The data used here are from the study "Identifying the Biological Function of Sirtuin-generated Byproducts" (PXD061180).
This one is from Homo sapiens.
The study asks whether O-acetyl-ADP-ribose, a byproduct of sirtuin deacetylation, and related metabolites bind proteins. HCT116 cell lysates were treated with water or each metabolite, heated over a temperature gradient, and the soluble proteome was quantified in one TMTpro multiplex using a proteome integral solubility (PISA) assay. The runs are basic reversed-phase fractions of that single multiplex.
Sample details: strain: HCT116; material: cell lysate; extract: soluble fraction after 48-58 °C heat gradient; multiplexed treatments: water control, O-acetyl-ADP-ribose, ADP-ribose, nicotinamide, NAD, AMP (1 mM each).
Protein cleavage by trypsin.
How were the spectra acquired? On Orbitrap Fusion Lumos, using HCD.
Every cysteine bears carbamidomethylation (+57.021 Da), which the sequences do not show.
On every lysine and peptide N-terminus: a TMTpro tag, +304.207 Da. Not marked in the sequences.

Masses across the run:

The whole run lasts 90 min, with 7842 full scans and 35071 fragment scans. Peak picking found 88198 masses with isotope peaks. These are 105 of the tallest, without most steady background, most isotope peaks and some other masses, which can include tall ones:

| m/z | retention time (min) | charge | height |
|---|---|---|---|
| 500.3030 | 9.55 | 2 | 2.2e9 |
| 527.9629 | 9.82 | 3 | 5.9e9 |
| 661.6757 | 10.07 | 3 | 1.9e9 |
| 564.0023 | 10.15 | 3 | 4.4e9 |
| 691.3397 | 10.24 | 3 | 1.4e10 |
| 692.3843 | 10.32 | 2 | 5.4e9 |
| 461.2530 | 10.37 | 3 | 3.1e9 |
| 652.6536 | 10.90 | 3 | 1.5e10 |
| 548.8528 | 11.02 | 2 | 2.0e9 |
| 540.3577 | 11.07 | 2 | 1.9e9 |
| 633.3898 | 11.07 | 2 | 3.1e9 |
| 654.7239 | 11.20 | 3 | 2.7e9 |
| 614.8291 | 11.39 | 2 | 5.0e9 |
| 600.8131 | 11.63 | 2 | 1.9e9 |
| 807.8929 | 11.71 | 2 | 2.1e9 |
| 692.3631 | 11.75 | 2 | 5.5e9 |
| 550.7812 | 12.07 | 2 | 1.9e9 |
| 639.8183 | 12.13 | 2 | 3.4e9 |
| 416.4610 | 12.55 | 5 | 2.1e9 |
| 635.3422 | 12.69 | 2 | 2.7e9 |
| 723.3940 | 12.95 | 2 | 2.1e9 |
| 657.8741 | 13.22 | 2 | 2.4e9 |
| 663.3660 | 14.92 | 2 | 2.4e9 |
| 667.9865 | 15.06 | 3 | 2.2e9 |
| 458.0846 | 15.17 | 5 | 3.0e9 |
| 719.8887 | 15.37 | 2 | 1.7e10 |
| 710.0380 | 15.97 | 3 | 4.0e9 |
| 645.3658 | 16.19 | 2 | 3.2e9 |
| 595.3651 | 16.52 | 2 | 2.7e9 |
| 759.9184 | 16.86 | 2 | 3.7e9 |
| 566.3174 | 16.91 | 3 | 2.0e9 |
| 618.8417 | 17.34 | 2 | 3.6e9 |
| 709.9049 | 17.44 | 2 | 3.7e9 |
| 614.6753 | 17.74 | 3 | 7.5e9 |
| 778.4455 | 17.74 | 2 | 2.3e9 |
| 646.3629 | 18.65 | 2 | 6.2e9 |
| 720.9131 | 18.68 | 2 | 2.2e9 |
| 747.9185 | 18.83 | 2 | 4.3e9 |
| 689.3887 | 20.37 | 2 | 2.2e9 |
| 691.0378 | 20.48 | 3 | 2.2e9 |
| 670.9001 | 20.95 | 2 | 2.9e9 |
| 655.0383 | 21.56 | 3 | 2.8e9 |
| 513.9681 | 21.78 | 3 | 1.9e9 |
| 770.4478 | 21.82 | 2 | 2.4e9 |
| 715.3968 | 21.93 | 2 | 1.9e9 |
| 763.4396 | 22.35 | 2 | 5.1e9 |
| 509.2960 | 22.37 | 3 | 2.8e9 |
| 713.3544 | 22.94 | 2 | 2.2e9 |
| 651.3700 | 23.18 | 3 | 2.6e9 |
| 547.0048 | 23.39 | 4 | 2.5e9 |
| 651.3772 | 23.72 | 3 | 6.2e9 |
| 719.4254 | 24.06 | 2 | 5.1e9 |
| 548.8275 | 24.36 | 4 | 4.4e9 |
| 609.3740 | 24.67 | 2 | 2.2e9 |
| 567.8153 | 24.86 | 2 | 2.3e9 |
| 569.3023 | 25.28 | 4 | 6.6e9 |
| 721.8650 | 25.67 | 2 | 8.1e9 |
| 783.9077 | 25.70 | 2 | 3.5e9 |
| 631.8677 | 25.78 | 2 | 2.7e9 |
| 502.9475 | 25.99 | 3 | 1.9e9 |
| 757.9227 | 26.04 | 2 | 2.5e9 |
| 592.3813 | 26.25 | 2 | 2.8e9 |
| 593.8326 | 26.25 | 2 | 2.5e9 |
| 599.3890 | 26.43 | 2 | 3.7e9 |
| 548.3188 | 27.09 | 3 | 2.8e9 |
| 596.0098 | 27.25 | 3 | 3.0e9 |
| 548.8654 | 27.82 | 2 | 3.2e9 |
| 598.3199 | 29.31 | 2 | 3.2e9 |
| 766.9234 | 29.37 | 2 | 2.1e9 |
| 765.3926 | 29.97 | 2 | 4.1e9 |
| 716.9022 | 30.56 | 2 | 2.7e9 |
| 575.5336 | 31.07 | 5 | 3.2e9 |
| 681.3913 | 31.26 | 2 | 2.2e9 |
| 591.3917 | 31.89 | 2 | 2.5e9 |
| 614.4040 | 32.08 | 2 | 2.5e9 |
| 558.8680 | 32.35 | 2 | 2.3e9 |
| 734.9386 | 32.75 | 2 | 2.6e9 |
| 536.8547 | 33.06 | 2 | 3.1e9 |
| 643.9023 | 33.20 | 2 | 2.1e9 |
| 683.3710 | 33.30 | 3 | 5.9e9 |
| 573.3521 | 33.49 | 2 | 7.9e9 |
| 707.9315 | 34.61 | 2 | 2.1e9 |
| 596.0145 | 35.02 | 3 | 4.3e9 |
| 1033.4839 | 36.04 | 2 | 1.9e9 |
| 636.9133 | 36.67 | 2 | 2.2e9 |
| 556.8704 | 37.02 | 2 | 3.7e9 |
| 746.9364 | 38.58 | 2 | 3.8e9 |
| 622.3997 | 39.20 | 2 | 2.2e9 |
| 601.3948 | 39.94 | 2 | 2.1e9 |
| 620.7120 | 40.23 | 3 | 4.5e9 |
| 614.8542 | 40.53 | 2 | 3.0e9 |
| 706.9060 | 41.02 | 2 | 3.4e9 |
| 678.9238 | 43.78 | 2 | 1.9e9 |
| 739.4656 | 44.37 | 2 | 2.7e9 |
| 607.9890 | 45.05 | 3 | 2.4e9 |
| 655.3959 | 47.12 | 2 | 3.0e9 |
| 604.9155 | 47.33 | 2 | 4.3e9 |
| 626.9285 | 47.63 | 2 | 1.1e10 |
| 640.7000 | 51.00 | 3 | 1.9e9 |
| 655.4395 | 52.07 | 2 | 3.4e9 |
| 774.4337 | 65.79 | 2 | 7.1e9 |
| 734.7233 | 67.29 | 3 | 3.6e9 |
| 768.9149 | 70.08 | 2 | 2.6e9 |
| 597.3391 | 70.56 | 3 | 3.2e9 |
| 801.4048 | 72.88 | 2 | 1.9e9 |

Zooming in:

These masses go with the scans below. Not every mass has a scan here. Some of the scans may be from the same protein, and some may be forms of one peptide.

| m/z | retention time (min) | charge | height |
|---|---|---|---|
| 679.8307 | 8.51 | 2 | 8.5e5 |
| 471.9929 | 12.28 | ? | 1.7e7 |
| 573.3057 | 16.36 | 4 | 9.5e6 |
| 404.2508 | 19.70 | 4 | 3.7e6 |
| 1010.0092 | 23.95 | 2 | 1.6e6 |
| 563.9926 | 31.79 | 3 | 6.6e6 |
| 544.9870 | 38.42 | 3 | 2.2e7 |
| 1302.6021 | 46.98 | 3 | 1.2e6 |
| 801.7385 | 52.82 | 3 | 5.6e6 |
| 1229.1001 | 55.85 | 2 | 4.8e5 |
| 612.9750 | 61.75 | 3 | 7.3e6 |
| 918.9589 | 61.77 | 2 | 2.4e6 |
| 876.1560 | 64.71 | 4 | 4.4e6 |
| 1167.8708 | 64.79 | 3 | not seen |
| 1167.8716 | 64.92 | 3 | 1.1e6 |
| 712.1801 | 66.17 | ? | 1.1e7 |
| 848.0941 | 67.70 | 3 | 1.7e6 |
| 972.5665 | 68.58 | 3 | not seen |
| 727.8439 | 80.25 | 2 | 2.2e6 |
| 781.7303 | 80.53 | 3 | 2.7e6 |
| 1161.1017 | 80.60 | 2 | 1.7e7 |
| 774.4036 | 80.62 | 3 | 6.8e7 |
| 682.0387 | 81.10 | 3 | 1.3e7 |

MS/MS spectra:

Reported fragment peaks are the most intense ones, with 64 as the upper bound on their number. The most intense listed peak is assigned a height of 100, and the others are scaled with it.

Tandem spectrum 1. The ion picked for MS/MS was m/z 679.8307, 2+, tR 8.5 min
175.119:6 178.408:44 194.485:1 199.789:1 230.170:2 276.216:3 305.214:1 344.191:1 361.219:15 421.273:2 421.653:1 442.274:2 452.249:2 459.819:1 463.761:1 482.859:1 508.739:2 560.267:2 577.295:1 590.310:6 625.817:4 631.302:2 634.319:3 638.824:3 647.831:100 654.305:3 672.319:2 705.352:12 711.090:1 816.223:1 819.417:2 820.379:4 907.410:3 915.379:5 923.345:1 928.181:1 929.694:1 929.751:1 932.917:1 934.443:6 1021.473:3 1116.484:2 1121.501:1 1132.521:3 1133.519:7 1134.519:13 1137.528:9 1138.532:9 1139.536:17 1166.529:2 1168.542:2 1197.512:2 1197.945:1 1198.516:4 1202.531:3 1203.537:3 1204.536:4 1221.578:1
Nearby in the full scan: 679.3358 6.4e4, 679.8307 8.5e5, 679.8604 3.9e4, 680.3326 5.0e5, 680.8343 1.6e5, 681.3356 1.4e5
Potential peptides: {"M(ox)SDQTDSVR": 0.99}
Protein: TATA-binding protein-associated factor 172 (BTAF1, O14981)
Assignments: y1 = 175.119, tag ion = 305.214, y3-17 = 344.191, y3 = 361.219, b1 = 452.249, y5-17 = 560.267, y5 = 577.295, b3-64 = 590.310, precursor-64(2+) = 647.831, b3 = 654.305, y6 = 705.352, b5-64 = 819.417, y7 = 820.379, y8 = 907.410, b6-64 = 934.443, b7-64 = 1021.473, b8-18 = 1166.529

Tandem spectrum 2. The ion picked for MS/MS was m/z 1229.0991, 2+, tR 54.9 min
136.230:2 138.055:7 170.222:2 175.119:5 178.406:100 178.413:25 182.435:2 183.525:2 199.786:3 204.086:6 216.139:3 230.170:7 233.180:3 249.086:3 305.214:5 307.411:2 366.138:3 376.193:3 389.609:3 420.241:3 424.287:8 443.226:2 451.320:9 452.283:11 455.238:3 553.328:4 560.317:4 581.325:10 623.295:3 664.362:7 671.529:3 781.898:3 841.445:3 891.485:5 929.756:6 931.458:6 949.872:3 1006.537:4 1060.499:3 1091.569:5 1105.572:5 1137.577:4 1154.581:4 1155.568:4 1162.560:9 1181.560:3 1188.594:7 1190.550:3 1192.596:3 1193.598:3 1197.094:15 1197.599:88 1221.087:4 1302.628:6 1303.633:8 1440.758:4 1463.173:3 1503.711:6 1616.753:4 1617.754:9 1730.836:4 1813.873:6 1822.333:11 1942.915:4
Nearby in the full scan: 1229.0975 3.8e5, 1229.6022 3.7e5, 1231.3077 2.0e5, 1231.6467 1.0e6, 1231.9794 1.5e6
Potential peptides: {"FEM(ox)LNAELEENQELANSR": 0.90}
Protein: E3 ubiquitin-protein ligase BRE1B (RNF40, O75150)
Assignments: y1 = 175.119, tag ion = 305.214, y3 = 376.193, a1 = 424.287, b1 = 452.283, a2 = 553.328, y5 = 560.317, b2 = 581.325, b3-64 = 664.362, b4 = 841.445, b5-64 = 891.485, y8 = 931.458, y9 = 1060.499, b7-64 = 1091.569, b7 = 1155.568, precursor-64(2+) = 1197.094, y11 = 1302.628, y11 iso1 = 1303.633, y14 = 1616.753

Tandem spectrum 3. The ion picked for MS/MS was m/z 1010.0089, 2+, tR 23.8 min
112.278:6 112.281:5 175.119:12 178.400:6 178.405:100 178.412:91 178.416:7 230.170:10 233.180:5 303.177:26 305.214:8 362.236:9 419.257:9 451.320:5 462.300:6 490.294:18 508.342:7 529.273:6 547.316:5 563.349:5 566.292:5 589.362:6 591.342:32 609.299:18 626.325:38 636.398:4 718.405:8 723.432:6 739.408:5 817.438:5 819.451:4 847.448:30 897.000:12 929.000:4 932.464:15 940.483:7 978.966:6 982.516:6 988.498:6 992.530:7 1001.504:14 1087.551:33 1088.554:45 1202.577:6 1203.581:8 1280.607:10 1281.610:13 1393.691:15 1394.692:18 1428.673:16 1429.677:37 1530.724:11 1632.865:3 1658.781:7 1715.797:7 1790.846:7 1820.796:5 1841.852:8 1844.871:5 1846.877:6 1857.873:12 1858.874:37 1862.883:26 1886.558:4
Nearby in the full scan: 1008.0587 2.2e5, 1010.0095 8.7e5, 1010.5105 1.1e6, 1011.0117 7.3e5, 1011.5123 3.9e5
Potential peptides: {"GGATPEDFSNLPPEQR": 0.99}
Protein: Isoform 2 of Formin-binding protein 1 (FNBP1, Q96RU3-2)
Assignments: y1 = 175.119, y2 = 303.177, tag ion = 305.214, b1 = 362.236, b2 = 419.257, a3 = 462.300, b3 = 490.294, y4 = 529.273, a4 = 563.349, b4 = 591.342, y5-17 = 609.299, y5 = 626.325, y6 = 739.408, b6 = 817.438, b7 = 932.464, y8 = 940.483, y9 = 1087.551, y9 iso1 = 1088.554, y10 = 1202.577, y10 iso1 = 1203.581, b10 = 1280.607, b10 iso1 = 1281.610, b11 = 1393.691, b11 iso1 = 1394.692, y12 = 1428.673

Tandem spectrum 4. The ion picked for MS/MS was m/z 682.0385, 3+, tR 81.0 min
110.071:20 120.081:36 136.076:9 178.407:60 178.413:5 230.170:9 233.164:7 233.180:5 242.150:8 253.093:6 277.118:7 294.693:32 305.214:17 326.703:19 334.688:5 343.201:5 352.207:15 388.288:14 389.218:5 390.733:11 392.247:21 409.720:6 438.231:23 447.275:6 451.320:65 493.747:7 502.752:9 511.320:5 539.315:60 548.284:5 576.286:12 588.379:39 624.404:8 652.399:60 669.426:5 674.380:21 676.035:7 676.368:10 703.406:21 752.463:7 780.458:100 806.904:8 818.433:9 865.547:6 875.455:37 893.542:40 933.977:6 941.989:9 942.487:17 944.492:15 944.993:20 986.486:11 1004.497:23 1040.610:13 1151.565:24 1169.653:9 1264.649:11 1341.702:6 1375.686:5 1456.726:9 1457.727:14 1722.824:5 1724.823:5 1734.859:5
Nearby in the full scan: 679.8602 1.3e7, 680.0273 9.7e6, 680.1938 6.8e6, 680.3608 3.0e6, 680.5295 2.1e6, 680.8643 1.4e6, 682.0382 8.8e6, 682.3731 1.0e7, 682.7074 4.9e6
Potential peptides: {"SQPNTMTSLQNSK": 0.90}
Protein: ATPase family AAA domain-containing protein 5 (ATAD5, Q96QE3)
Assignments: tag ion = 305.214, y3(2+) = 326.703, y4(2+) = 390.733, b1 = 392.247, y5(2+) = 447.275, y1 = 451.320, y3 = 652.399, precursor-18(3+) = 676.035, precursor-17(3+) = 676.368, y4 = 780.458, y12-17(2+) = 818.433, y5 = 893.542, b8 = 1151.565, b9 = 1264.649, b10-17 = 1375.686

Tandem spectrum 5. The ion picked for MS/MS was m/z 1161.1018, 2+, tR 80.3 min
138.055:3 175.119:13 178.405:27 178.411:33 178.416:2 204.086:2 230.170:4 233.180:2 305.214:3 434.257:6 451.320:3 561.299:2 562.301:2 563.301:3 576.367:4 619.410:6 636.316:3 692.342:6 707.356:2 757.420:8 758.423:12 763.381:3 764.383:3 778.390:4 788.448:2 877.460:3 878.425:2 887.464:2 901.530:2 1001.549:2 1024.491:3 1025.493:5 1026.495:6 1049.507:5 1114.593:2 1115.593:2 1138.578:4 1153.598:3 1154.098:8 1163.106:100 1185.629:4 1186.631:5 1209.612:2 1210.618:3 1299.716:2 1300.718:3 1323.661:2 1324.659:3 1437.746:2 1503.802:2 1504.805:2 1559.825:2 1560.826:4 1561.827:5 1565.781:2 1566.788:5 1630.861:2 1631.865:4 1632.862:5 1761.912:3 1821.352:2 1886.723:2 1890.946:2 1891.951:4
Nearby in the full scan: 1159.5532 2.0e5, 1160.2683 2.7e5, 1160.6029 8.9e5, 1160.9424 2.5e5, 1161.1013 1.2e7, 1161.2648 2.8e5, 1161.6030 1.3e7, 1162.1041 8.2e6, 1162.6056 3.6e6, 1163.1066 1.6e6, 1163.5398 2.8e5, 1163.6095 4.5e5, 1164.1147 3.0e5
Potential peptides: {"EEEAGGFIANLEPVSLADR": 0.90}
Protein: Exosome complex component RRP4 (EXOSC2, Q13868)
Assignments: y1 = 175.119, tag ion = 305.214, b1 = 434.257, y5 = 561.299, b2 = 563.301, b3 = 692.342, y7 = 757.420, b4 = 763.381, b7 = 1024.491

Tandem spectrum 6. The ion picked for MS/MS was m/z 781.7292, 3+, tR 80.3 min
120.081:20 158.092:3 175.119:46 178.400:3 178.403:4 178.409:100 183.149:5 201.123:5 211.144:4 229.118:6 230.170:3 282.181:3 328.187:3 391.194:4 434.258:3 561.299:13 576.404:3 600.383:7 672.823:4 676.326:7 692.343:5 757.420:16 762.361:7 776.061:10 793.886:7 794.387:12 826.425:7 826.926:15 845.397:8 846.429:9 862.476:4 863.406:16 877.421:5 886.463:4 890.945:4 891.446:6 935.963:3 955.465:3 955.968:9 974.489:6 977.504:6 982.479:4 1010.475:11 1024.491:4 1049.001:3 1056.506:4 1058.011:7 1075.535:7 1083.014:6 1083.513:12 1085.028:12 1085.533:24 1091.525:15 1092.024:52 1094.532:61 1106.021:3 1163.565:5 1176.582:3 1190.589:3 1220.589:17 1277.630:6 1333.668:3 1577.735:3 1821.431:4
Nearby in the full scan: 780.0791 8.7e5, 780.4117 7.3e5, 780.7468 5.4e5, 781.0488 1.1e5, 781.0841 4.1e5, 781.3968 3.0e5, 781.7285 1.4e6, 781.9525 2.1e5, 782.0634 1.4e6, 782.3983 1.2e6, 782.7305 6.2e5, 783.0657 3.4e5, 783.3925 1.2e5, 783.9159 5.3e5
Potential peptides: none found

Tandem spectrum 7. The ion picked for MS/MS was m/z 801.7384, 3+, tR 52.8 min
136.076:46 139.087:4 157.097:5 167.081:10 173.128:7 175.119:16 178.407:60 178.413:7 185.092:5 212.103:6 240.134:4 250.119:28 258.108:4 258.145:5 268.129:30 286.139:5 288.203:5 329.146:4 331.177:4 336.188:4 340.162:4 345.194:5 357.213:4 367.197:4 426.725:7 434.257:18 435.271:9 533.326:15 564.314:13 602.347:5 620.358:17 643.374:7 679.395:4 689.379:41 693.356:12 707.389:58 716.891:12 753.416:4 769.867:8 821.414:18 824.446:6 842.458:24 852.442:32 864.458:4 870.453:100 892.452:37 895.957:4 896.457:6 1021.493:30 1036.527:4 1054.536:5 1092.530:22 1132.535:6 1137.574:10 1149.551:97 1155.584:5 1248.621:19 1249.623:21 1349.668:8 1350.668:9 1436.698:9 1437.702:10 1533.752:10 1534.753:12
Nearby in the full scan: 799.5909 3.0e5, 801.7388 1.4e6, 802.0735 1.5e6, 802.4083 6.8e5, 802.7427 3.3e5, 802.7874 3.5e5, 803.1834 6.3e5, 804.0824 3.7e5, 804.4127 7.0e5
Potential peptides: {"EVSSYPSTVGAEAQEEFLR": 0.99}
Protein: DNA fragmentation factor subunit beta (DFFB, O76075)
Assignments: imm. Y = 136.076, internal-VG = 157.097, internal-PS-18 = 167.081, y1 = 175.119, internal-PS = 185.092, internal-TVG-18 = 240.134, internal-QE = 258.108, internal-TVG = 258.145, internal-PST-18 = 268.129, internal-PST = 286.139, y2 = 288.203, internal-EAQ = 329.146, b1 = 434.257, y3 = 435.271, b2 = 533.326, y4 = 564.314, b3-18 = 602.347, b3 = 620.358, a4 = 679.395, b4-18 = 689.379, y5 = 693.356, b4 = 707.389, y6 = 821.414, a5 = 842.458, b5-18 = 852.442, b5 = 870.453, y7 = 892.452, y8 = 1021.493, b7-18 = 1036.527, b7 = 1054.536, y9 = 1092.530, y10-17 = 1132.535, b8-18 = 1137.574, y10 = 1149.551, b8 = 1155.584, y11 = 1248.621, y11 iso1 = 1249.623, y12 = 1349.668, y12 iso1 = 1350.668, y13 = 1436.698, y13 iso1 = 1437.702, y14 = 1533.752, y14 iso1 = 1534.753

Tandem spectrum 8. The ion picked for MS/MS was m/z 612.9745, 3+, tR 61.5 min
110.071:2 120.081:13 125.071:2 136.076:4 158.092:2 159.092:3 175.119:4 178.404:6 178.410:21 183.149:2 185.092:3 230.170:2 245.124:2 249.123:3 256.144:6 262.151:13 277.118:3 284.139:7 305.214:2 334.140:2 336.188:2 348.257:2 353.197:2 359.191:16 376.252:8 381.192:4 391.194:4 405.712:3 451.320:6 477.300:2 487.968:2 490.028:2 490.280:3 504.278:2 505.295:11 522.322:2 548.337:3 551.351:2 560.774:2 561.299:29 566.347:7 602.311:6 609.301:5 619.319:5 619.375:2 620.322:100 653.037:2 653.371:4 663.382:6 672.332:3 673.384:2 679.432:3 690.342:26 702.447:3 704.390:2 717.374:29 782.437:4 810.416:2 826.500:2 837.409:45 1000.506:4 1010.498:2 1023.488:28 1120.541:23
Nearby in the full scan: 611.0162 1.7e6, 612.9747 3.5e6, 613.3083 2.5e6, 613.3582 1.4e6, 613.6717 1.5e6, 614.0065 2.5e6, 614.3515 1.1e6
Potential peptides: {"AEDPPWFEGLESR": 0.99}
Protein: DNA fragmentation factor subunit beta (DFFB, O76075)
Assignments: imm. F = 120.081, y1-17 = 158.092, imm. W = 159.092, y1 = 175.119, y2-17 = 245.124, internal-FE-28 = 249.123, internal-PW-28 = 256.144, y2 = 262.151, internal-FE = 277.118, internal-PW = 284.139, tag ion = 305.214, internal-FEG = 334.140, a1 = 348.257, b1 = 376.252, internal-PPW = 381.192, y3 = 391.194, a2 = 477.300, y4 = 504.278, b2 = 505.295, y9(2+) = 560.774, y5 = 561.299, b3-18 = 602.311, y10(2+) = 609.301, b3 = 620.322, y6-18 = 672.332, y6 = 690.342, b4 = 717.374, y7 = 837.409, b6 = 1000.506, y8 = 1023.488, y9 = 1120.541

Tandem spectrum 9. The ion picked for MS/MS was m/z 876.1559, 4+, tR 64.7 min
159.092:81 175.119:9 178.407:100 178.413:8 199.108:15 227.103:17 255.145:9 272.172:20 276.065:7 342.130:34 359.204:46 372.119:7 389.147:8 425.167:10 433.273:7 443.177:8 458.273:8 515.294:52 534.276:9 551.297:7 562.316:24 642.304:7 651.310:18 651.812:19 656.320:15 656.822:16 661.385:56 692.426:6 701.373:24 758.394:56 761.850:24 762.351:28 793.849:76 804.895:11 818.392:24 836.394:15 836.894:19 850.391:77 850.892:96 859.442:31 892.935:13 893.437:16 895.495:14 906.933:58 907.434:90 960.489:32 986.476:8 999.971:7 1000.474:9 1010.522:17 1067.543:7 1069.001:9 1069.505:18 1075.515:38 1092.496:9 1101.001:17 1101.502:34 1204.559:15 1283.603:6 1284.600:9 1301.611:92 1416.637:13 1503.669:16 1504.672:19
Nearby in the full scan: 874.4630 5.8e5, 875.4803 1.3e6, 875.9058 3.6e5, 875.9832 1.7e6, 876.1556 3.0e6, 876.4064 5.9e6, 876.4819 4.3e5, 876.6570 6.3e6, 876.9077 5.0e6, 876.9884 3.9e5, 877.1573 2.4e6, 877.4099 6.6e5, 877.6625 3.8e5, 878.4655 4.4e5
Potential peptides: {"QEVPHDGPM(ox)CDLLWSDPEDTTGWGVSPR": 0.99}
Protein: Serine/threonine-protein phosphatase 4 catalytic subunit (PPP4C, P60510)
Assignments: imm. W = 159.092, y1 = 175.119, internal-PE-28 = 199.108, internal-PE = 227.103, y2-17 = 255.145, y2 = 272.172, internal-CD = 276.065, internal-DPE = 342.130, y3 = 359.204, internal-CDL = 389.147, b1 = 433.273, internal-PEDT = 443.177, y4 = 458.273, y5 = 515.294, b7(2+) = 534.276, b2 = 562.316, y12-18(2+) = 642.304, y12(2+) = 651.310, y12(2+) iso1 = 651.812, b9(2+) = 656.320, b9(2+) iso1 = 656.822, b3 = 661.385, y6 = 701.373, y7 = 758.394, b11(2+) = 793.849, b12(2+) = 850.391, b12(2+) iso1 = 850.892, y8 = 859.442, b5 = 895.495, b13(2+) = 906.933, b13(2+) iso1 = 907.434, y9 = 960.489, b14(2+) = 999.971, b14(2+) iso1 = 1000.474, b6 = 1010.522, b7 = 1067.543, y10 = 1075.515, b16-17(2+) = 1092.496, b16(2+) = 1101.001, b16(2+) iso1 = 1101.502, y11 = 1204.559, y12-18 = 1283.603, y12-18 iso1 = 1284.600, y12 = 1301.611, y13 = 1416.637, y14 = 1503.669, y14 iso1 = 1504.672

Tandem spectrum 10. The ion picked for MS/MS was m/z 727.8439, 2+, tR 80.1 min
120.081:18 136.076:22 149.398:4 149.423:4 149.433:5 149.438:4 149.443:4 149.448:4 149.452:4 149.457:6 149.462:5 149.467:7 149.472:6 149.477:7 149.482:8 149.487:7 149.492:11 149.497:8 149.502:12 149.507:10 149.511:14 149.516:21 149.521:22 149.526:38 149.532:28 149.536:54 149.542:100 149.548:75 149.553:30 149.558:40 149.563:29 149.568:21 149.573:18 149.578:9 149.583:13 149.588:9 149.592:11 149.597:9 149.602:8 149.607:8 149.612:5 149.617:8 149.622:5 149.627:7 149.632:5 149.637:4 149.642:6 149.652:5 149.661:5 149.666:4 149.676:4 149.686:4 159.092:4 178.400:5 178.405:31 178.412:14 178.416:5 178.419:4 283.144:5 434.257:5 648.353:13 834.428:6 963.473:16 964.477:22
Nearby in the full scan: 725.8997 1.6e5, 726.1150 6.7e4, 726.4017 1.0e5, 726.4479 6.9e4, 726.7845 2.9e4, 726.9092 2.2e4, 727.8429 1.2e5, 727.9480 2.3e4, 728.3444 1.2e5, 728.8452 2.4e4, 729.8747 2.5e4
Potential peptides: unknown

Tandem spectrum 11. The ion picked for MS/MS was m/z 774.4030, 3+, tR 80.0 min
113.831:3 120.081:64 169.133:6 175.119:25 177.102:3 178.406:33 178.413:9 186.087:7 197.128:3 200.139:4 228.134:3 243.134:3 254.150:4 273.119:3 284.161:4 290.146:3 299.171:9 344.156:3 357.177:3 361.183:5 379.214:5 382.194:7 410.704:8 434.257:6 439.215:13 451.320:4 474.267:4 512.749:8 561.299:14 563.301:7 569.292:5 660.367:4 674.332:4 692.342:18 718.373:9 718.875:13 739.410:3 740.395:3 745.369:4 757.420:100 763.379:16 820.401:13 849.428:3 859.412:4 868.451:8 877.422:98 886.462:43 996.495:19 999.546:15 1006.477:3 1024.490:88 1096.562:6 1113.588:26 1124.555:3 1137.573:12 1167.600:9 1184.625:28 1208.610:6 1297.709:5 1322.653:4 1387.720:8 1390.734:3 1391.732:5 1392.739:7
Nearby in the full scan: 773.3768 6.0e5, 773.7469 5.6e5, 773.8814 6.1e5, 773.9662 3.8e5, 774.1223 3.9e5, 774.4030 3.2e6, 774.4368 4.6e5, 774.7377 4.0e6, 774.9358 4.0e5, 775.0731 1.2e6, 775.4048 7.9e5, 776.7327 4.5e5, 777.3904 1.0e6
The same neutral mass as scan 5, at another charge and at about the same time. Recurring here: that scan's b1, b2, b3, b4, b7, y1, y5 and y7.
Potential peptides: {"EEEAGGFIANLEPVSLADR": 0.99}
Protein: Exosome complex component RRP4 (EXOSC2, Q13868)
Assignments: imm. F = 120.081, internal-PV-28 = 169.133, y1 = 175.119, internal-AN = 186.087, internal-PV = 197.128, internal-NL-28 = 200.139, internal-NL = 228.134, internal-LE = 243.134, y2-17 = 273.119, internal-PVS = 284.161, y2 = 290.146, internal-IAN = 299.171, y3-17 = 344.156, internal-NLE = 357.177, y3 = 361.183, y7(2+) = 379.214, b1 = 434.257, y4 = 474.267, y5 = 561.299, b2 = 563.301, y6 = 660.367, b3-18 = 674.332, b3 = 692.342, y7-18 = 739.410, y7-17 = 740.395, b4-18 = 745.369, y7 = 757.420, b4 = 763.379, b5 = 820.401, a6 = 849.428, b6-18 = 859.412, y8-18 = 868.451, b6 = 877.422, y8 = 886.462, a7 = 996.495, y9 = 999.546, b7-18 = 1006.477, b7 = 1024.490, y10-17 = 1096.562, y10 = 1113.588, b8 = 1137.573, y11-17 = 1167.600, y11 = 1184.625, b9 = 1208.610, y12 = 1297.709, b10 = 1322.653

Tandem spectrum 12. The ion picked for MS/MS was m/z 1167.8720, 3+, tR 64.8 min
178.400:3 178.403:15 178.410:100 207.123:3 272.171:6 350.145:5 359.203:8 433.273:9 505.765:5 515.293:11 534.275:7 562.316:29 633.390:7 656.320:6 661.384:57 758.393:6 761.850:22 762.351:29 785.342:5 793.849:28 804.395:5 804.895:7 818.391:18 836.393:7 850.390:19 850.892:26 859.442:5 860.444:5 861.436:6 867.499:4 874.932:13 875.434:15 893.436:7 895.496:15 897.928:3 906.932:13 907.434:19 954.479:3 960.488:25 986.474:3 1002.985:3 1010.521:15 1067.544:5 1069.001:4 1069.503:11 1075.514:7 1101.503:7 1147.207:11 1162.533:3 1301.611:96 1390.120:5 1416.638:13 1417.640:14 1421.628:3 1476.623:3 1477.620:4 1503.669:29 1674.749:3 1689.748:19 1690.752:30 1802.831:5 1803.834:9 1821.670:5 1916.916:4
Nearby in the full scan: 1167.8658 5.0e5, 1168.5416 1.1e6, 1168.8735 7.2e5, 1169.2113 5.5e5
Same neutral mass as scan 9, at another charge and at about the same time. Shared peaks include scan 9's y5, y7, y8, y9, y10, y12, y13 and y14.
Potential peptides: {"QEVPHDGPM(ox)CDLLWSDPEDTTGWGVSPR": 0.99}
Protein: Serine/threonine-protein phosphatase 4 catalytic subunit (PPP4C, P60510)
Assignments: y2 = 272.171, internal-PHD = 350.145, y3 = 359.203, b1 = 433.273, b6(2+) = 505.765, y5 = 515.293, b7(2+) = 534.275, b2 = 562.316, a3 = 633.390, b9(2+) = 656.320, b3 = 661.384, y7 = 758.393, b11-17(2+) = 785.342, b11(2+) = 793.849, b12(2+) = 850.390, b12(2+) iso1 = 850.892, y8 = 859.442, y8 iso1 = 860.444, a5 = 867.499, b5 = 895.496, b13-18(2+) = 897.928, b13(2+) = 906.932, b13(2+) iso1 = 907.434, y9 = 960.488, b6 = 1010.521, b7 = 1067.544, y10 = 1075.514, y12 = 1301.611, y13 = 1416.638, y13 iso1 = 1417.640, y14 = 1503.669, y15 = 1689.748, y15 iso1 = 1690.752, y16 = 1802.831, y16 iso1 = 1803.834

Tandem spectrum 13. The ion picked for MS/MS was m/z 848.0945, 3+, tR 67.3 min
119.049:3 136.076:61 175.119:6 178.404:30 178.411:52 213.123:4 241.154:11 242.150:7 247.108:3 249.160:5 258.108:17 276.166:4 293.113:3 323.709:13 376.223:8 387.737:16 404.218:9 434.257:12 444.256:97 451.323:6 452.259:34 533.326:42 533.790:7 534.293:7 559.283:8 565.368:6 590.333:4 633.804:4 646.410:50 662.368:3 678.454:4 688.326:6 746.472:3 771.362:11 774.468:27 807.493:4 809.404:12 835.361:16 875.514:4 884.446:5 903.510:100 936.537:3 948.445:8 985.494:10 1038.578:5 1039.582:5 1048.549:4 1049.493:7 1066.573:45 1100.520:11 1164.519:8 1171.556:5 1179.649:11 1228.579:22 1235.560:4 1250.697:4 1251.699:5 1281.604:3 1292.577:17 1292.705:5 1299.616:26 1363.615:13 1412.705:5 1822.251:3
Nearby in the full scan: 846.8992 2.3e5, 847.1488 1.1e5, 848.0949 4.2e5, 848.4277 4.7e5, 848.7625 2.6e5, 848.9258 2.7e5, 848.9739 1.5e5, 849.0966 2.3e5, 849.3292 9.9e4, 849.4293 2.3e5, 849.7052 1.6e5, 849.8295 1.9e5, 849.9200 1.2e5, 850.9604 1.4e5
Potential peptides: {"EVLQEYIAGADTIM(ox)EDPATR": 0.99}
Protein: TATA-binding protein-associated factor 172 (BTAF1, O14981)
Assignments: imm. Y = 136.076, y1 = 175.119, internal-LQ = 242.150, internal-QE = 258.108, y2 = 276.166, internal-EY = 293.113, b1 = 434.257, y4 = 444.256, b2 = 533.326, y5 = 559.283, b3 = 646.410, y6 = 688.326, a4 = 746.472, y7-64 = 771.362, b4 = 774.468, y7 = 835.361, a5 = 875.514, y8-64 = 884.446, b5 = 903.510, y8 = 948.445, y9-64 = 985.494, a6 = 1038.578, a6 iso1 = 1039.582, y9 = 1049.493, b6 = 1066.573, y10-64 = 1100.520, y10 = 1164.519, y11-64 = 1171.556, b7 = 1179.649, y12-64 = 1228.579, y11 = 1235.560, b8 = 1250.697, b8 iso1 = 1251.699, y12 = 1292.577, y13-64 = 1299.616, y13 = 1363.615, y14-64 = 1412.705

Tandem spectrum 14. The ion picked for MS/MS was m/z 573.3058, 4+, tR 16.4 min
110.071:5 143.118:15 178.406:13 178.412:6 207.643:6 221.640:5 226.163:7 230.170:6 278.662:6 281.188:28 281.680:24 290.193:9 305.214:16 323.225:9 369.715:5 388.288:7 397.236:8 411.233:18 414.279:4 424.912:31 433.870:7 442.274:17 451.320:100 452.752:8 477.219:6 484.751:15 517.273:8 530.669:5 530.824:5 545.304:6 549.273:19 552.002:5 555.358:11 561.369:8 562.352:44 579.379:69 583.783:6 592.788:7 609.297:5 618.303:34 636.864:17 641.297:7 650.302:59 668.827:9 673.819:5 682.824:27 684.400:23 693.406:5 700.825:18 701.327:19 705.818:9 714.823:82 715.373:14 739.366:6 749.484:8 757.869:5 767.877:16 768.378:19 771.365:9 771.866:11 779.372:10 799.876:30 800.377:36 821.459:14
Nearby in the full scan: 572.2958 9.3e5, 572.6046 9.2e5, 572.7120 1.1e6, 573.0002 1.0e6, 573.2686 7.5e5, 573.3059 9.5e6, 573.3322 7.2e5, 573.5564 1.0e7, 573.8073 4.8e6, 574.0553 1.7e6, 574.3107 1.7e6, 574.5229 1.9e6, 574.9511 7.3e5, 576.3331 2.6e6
Potential peptides: {"HIEHM(ox)ESDELGLQK": 0.99}
Protein: E3 ubiquitin-protein ligase BRE1B (RNF40, O75150)
Assignments: imm. H = 110.071, b1(2+) = 221.640, y1(2+) = 226.163, y2-17(2+) = 281.680, y2(2+) = 290.193, tag ion = 305.214, b4(2+) = 411.233, a1 = 414.279, b8(3+) = 433.870, b1 = 442.274, y1 = 451.320, b5(2+) = 484.751, y7-17(2+) = 545.304, b6(2+) = 549.273, b2 = 555.358, y2-18 = 561.369, y2-17 = 562.352, y2 = 579.379, b7-18(2+) = 583.783, b7(2+) = 592.788, b8-18(2+) = 641.297, b8(2+) = 650.302, b3 = 684.400, b9-18(2+) = 705.818, b9(2+) = 714.823, y4 = 749.484, b10(2+) = 771.365, b10(2+) iso1 = 771.866, b11(2+) = 799.876, b11(2+) iso1 = 800.377, b4 = 821.459

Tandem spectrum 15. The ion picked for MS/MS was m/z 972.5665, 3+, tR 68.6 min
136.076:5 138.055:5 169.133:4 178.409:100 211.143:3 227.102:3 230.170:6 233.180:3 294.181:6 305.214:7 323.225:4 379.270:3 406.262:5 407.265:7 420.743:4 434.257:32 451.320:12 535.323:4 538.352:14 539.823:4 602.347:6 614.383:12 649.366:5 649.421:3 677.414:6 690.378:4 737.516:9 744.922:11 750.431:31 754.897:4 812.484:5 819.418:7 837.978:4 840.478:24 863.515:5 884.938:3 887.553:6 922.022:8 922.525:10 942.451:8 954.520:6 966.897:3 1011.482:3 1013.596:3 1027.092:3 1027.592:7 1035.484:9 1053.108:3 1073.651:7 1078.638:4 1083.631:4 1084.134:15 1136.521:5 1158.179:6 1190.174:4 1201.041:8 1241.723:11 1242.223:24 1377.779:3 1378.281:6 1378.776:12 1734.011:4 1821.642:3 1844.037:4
Potential peptides: {"EPAPLPSRPQVPTPAPLLPDSK": 0.90}
Protein: Max-binding protein MNT (MNT, Q99583)
Assignments: tag ion = 305.214, a1 = 406.262, b1 = 434.257, y1 = 451.320, y2 = 538.352, b3 = 602.347, y4 = 750.431, b5 = 812.484, b13(2+) = 837.978, y5 = 863.515, b15(2+) = 922.022, b15(2+) iso1 = 922.525, precursor-17(3+) = 966.897, b17(2+) = 1027.092, b17(2+) iso1 = 1027.592, y7 = 1073.651, b18(2+) = 1083.631, b10 = 1377.779

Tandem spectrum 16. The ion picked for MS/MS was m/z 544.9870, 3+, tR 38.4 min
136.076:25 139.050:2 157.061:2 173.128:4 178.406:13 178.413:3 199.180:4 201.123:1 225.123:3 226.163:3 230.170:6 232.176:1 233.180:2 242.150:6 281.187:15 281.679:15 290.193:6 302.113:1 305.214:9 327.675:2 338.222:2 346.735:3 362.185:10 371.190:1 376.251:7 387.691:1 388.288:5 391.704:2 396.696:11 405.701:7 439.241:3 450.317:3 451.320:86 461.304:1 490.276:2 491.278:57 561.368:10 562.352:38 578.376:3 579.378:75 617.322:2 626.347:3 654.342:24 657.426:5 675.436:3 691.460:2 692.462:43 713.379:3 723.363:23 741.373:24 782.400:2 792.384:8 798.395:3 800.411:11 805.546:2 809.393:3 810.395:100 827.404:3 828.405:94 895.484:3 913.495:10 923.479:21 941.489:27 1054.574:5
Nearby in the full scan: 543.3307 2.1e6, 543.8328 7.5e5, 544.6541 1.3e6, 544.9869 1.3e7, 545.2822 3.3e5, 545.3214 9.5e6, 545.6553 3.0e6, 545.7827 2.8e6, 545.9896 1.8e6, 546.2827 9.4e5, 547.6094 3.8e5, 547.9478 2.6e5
Potential peptides: {"ADYSSILQK": 0.99}
Protein: Isoform 2 of Formin-binding protein 1 (FNBP1, Q96RU3-2) (or a close relative)
Assignments: imm. Y = 136.076, internal-SI-28 = 173.128, internal-SI = 201.123, y1(2+) = 226.163, internal-LQ = 242.150, y2-17(2+) = 281.679, y2(2+) = 290.193, tag ion = 305.214, y3-17(2+) = 338.222, y3(2+) = 346.735, b1 = 376.251, y1 = 451.320, b2 = 491.278, y2-18 = 561.368, y2-17 = 562.352, y2 = 579.378, a3 = 626.347, b3 = 654.342, y3-17 = 675.436, y3 = 692.462, a4 = 713.379, b4-18 = 723.363, b4 = 741.373, a5 = 800.411, y4 = 805.546, b5-18 = 810.395, b5 = 828.405, a6 = 913.495, b6-18 = 923.479, b6 = 941.489, b7 = 1054.574

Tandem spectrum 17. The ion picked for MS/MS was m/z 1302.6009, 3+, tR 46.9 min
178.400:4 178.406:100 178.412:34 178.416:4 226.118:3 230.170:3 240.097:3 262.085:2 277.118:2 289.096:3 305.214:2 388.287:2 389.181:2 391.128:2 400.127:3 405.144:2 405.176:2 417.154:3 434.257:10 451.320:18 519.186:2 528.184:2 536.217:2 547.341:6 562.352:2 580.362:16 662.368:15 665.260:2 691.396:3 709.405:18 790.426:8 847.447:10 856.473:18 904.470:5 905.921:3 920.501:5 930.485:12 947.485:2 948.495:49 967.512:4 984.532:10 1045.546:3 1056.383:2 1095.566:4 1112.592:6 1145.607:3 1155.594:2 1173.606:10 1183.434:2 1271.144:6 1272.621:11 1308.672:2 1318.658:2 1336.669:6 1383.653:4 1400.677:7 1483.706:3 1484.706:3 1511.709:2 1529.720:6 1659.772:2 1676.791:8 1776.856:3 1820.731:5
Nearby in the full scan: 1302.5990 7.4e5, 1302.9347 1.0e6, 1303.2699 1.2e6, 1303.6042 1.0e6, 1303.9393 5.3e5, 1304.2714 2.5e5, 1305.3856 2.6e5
Potential peptides: {"ELDQGTPQYM(ox)ENM(ox)EQVFEQCQQFEEK": 0.99}
Protein: Protein kinase C and casein kinase substrate in neurons protein 2 (PACSIN2, Q9UNF0)
Assignments: internal-PQ = 226.118, internal-NM(ox) = 262.085, internal-FE = 277.118, internal-QC = 289.096, tag ion = 305.214, internal-PQY = 389.181, internal-M(ox)EN = 391.128, internal-M(ox)EQ = 405.144, internal-FEQ = 405.176, internal-QCQ = 417.154, b1 = 434.257, y1 = 451.320, internal-NM(ox)EQ = 519.186, internal-PQYM(ox) = 536.217, b2 = 547.341, y2-18 = 562.352, y2 = 580.362, b3 = 662.368, internal-PQYM(ox)E = 665.260, y3-18 = 691.396, y3 = 709.405, b4 = 790.426, b5 = 847.447, y4 = 856.473, a6 = 920.501, b6-18 = 930.485, b6 = 948.495, y5-17 = 967.512, y5 = 984.532, b7 = 1045.546, y6-17 = 1095.566, y6 = 1112.592, a8 = 1145.607, b8-18 = 1155.594, b8 = 1173.606, y7 = 1272.621, a9 = 1308.672, b9-18 = 1318.658, b9 = 1336.669, y8-17 = 1383.653, y8 = 1400.677, b10 = 1483.706, b10 iso1 = 1484.706, y9-18 = 1511.709, y9 = 1529.720, y10-17 = 1659.772, y10 = 1676.791

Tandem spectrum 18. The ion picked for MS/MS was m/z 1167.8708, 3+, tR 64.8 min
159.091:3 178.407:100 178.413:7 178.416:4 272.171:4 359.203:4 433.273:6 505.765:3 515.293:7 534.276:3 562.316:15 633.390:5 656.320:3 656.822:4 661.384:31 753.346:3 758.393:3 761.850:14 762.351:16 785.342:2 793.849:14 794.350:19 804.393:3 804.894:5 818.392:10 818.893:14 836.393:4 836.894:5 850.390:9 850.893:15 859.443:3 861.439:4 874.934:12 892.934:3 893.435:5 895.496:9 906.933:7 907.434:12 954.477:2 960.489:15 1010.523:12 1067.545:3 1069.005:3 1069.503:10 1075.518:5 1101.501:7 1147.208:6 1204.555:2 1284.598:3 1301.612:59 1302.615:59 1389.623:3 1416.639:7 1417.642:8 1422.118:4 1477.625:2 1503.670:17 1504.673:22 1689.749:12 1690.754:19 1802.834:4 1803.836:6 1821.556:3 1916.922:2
Same precursor as scan 12 and at about the same time. Shared peaks include scan 12's y8, y9, y10, y12, y13, y14, y15 and y16.
Potential peptides: {"QEVPHDGPM(ox)CDLLWSDPEDTTGWGVSPR": 0.99}
Protein: Serine/threonine-protein phosphatase 4 catalytic subunit (PPP4C, P60510)
Assignments: imm. W = 159.091, y2 = 272.171, y3 = 359.203, b1 = 433.273, b6(2+) = 505.765, y5 = 515.293, b7(2+) = 534.276, b2 = 562.316, a3 = 633.390, b9(2+) = 656.320, b3 = 661.384, y7 = 758.393, b11-17(2+) = 785.342, b11(2+) = 793.849, b11(2+) iso1 = 794.350, b12(2+) = 850.390, b12(2+) iso1 = 850.893, y8 = 859.443, b5 = 895.496, b13(2+) = 906.933, b13(2+) iso1 = 907.434, y9 = 960.489, b6 = 1010.523, b7 = 1067.545, y10 = 1075.518, y11 = 1204.555, y12 = 1301.612, y12 iso1 = 1302.615, y13 = 1416.639, y13 iso1 = 1417.642, y14 = 1503.670, y14 iso1 = 1504.673, y15 = 1689.749, y15 iso1 = 1690.754, y16 = 1802.834, y16 iso1 = 1803.836

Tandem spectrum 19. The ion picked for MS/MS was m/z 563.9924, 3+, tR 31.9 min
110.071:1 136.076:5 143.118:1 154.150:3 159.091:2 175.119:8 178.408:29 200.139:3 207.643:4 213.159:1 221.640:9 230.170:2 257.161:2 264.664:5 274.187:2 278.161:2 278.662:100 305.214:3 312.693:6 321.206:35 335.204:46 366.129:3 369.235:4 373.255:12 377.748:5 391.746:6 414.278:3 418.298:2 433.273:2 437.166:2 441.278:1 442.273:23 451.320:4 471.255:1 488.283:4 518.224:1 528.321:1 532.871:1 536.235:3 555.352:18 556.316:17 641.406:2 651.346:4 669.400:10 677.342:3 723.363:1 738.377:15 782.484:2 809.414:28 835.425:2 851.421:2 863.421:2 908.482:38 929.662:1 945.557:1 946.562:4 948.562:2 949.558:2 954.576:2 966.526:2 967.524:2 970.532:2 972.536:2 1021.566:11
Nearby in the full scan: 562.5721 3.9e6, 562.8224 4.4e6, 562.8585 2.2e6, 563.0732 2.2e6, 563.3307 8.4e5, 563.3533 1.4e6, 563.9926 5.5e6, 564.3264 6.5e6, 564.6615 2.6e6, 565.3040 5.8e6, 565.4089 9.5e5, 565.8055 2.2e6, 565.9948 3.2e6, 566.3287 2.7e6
Potential peptides: {"HNLIVASYDVVR": 0.99}
Protein: TATA-binding protein-associated factor 172 (BTAF1, O14981)
Assignments: imm. H = 110.071, imm. Y = 136.076, y1 = 175.119, internal-IV = 213.159, b1(2+) = 221.640, y2-17 = 257.161, y2 = 274.187, b2(2+) = 278.662, tag ion = 305.214, b3(2+) = 335.204, internal-SYD = 366.129, y3 = 373.255, b4(2+) = 391.746, a1 = 414.278, internal-ASYD = 437.166, b5(2+) = 441.278, b1 = 442.273, y4-17 = 471.255, y4 = 488.283, a2 = 528.321, b2 = 556.316, a3 = 641.406, y5 = 651.346, b3 = 669.400, y6 = 738.377, b4 = 782.484, y7 = 809.414, y8 = 908.482, y9 = 1021.566

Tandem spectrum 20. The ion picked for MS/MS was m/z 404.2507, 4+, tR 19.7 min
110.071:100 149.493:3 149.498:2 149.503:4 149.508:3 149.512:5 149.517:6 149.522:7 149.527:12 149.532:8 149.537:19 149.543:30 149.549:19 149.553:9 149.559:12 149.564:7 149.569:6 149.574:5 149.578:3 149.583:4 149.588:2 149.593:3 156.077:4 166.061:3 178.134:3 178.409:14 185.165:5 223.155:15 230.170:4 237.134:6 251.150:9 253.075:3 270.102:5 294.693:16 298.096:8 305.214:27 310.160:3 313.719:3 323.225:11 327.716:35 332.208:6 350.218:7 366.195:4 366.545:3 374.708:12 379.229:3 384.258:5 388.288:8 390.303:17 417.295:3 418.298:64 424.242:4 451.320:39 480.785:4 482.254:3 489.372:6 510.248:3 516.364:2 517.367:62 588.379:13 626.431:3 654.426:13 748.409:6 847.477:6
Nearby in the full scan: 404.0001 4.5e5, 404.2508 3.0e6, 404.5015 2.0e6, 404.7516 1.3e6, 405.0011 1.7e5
Potential peptides: {"LVHIVCHK": 0.99}
Protein: DNA fragmentation factor subunit beta (DFFB, O76075)
Assignments: imm. H = 110.071, internal-HI-28 = 223.155, internal-VH = 237.134, internal-HI = 251.150, internal-CH-28 = 270.102, y2(2+) = 294.693, internal-CH = 298.096, tag ion = 305.214, b3(2+) = 327.716, internal-VHI = 350.218, y3-17(2+) = 366.195, y6(3+) = 366.545, y3(2+) = 374.708, b4(2+) = 384.258, a1 = 390.303, b1 = 418.298, y4(2+) = 424.242, y1 = 451.320, y5(2+) = 480.785, a2 = 489.372, internal-HIVC = 510.248, b2 = 517.367, y2 = 588.379, a3 = 626.431, b3 = 654.426, y3 = 748.409, y4 = 847.477

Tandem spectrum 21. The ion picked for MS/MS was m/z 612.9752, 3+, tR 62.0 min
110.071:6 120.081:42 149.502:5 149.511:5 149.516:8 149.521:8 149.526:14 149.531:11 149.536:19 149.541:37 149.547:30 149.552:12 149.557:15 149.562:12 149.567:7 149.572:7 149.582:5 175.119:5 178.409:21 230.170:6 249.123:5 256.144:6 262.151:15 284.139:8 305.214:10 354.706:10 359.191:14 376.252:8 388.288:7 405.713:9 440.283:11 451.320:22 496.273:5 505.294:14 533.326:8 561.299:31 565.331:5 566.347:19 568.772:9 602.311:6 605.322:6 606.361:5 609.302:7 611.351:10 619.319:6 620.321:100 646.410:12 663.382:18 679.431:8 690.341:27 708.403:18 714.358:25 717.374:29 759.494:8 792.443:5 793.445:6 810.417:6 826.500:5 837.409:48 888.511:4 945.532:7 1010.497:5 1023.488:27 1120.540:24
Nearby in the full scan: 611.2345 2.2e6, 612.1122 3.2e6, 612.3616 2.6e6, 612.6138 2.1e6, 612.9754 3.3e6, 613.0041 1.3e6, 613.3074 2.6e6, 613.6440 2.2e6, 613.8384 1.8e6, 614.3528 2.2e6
The same precursor as scan 8 and at about the same time. Recurring here: that scan's y1, y2, y5, y6, y7, y8, y9 and y10(2+).
Potential peptides: {"AEDPPWFEGLESR": 0.99}
Protein: DNA fragmentation factor subunit beta (DFFB, O76075)
Assignments: imm. F = 120.081, y1 = 175.119, internal-PW-28 = 256.144, y2 = 262.151, internal-PW = 284.139, tag ion = 305.214, b1 = 376.252, b2 = 505.294, y5 = 561.299, b3-18 = 602.311, y10(2+) = 609.302, b3 = 620.321, y6 = 690.341, b4 = 717.374, y7 = 837.409, y8 = 1023.488, y9 = 1120.540

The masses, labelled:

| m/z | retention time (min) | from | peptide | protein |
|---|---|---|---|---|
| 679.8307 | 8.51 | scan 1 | M(ox)SDQTDSVR | BTAF1 |
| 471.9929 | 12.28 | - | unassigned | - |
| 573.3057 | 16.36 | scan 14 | HIEHM(ox)ESDELGLQK | RNF40 |
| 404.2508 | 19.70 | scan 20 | LVHIVCHK | DFFB |
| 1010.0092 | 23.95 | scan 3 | GGATPEDFSNLPPEQR | FNBP1 |
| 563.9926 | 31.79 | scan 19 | HNLIVASYDVVR | BTAF1 |
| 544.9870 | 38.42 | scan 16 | ADYSSILQK | FNBP1 (or a close relative) |
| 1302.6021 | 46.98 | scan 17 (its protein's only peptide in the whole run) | ELDQGTPQYM(ox)ENM(ox)EQVFEQCQQFEEK | PACSIN2 (rests on one peptide) |
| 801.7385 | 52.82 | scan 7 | EVSSYPSTVGAEAQEEFLR | DFFB |
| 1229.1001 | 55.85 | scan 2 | FEM(ox)LNAELEENQELANSR | RNF40 |
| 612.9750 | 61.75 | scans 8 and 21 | AEDPPWFEGLESR | DFFB |
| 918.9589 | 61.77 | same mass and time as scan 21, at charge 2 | AEDPPWFEGLESR | DFFB |
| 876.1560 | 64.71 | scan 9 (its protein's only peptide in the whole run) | QEVPHDGPM(ox)CDLLWSDPEDTTGWGVSPR | PPP4C (rests on one peptide) |
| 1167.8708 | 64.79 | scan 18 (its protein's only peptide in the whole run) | QEVPHDGPM(ox)CDLLWSDPEDTTGWGVSPR | PPP4C (rests on one peptide) |
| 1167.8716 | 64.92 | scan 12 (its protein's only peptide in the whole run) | QEVPHDGPM(ox)CDLLWSDPEDTTGWGVSPR | PPP4C (rests on one peptide) |
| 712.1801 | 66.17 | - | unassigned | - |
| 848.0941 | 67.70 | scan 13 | EVLQEYIAGADTIM(ox)EDPATR | BTAF1 |
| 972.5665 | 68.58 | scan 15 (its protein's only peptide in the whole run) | EPAPLPSRPQVPTPAPLLPDSK | MNT (rests on one peptide) |
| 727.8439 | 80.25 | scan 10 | unassigned | - |
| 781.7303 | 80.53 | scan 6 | unassigned | - |
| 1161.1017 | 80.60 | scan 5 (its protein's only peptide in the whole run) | EEEAGGFIANLEPVSLADR | EXOSC2 (rests on one peptide) |
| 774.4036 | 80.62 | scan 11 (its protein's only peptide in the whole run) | EEEAGGFIANLEPVSLADR | EXOSC2 (rests on one peptide) |
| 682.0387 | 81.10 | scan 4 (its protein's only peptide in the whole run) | SQPNTMTSLQNSK | ATAD5 (rests on one peptide) |

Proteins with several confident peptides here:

- Scans 1, 13 and 19: 3 peptides of TATA-binding protein-associated factor 172 (BTAF1, O14981). These scans cover residues 651-670, 1195-1203 and 1376-1387 of its 1849 residues.
- Scans 2 and 14: 2 peptides of E3 ubiquitin-protein ligase BRE1B (RNF40, O75150). These scans cover residues 332-349 and 426-439 of its 1001 residues.
- Scans 3 and 16: 2 peptides of Isoform 2 of Formin-binding protein 1 (FNBP1, Q96RU3-2). These scans cover residues 188-196 and 390-405 of its 616 residues. 1 of the peptides could also come from a close relative.
- Scans 7, 8, 20 and 21: 3 peptides of DNA fragmentation factor subunit beta (DFFB, O76075). These scans cover residues 136-148, 170-188 and 301-308 of its 338 residues.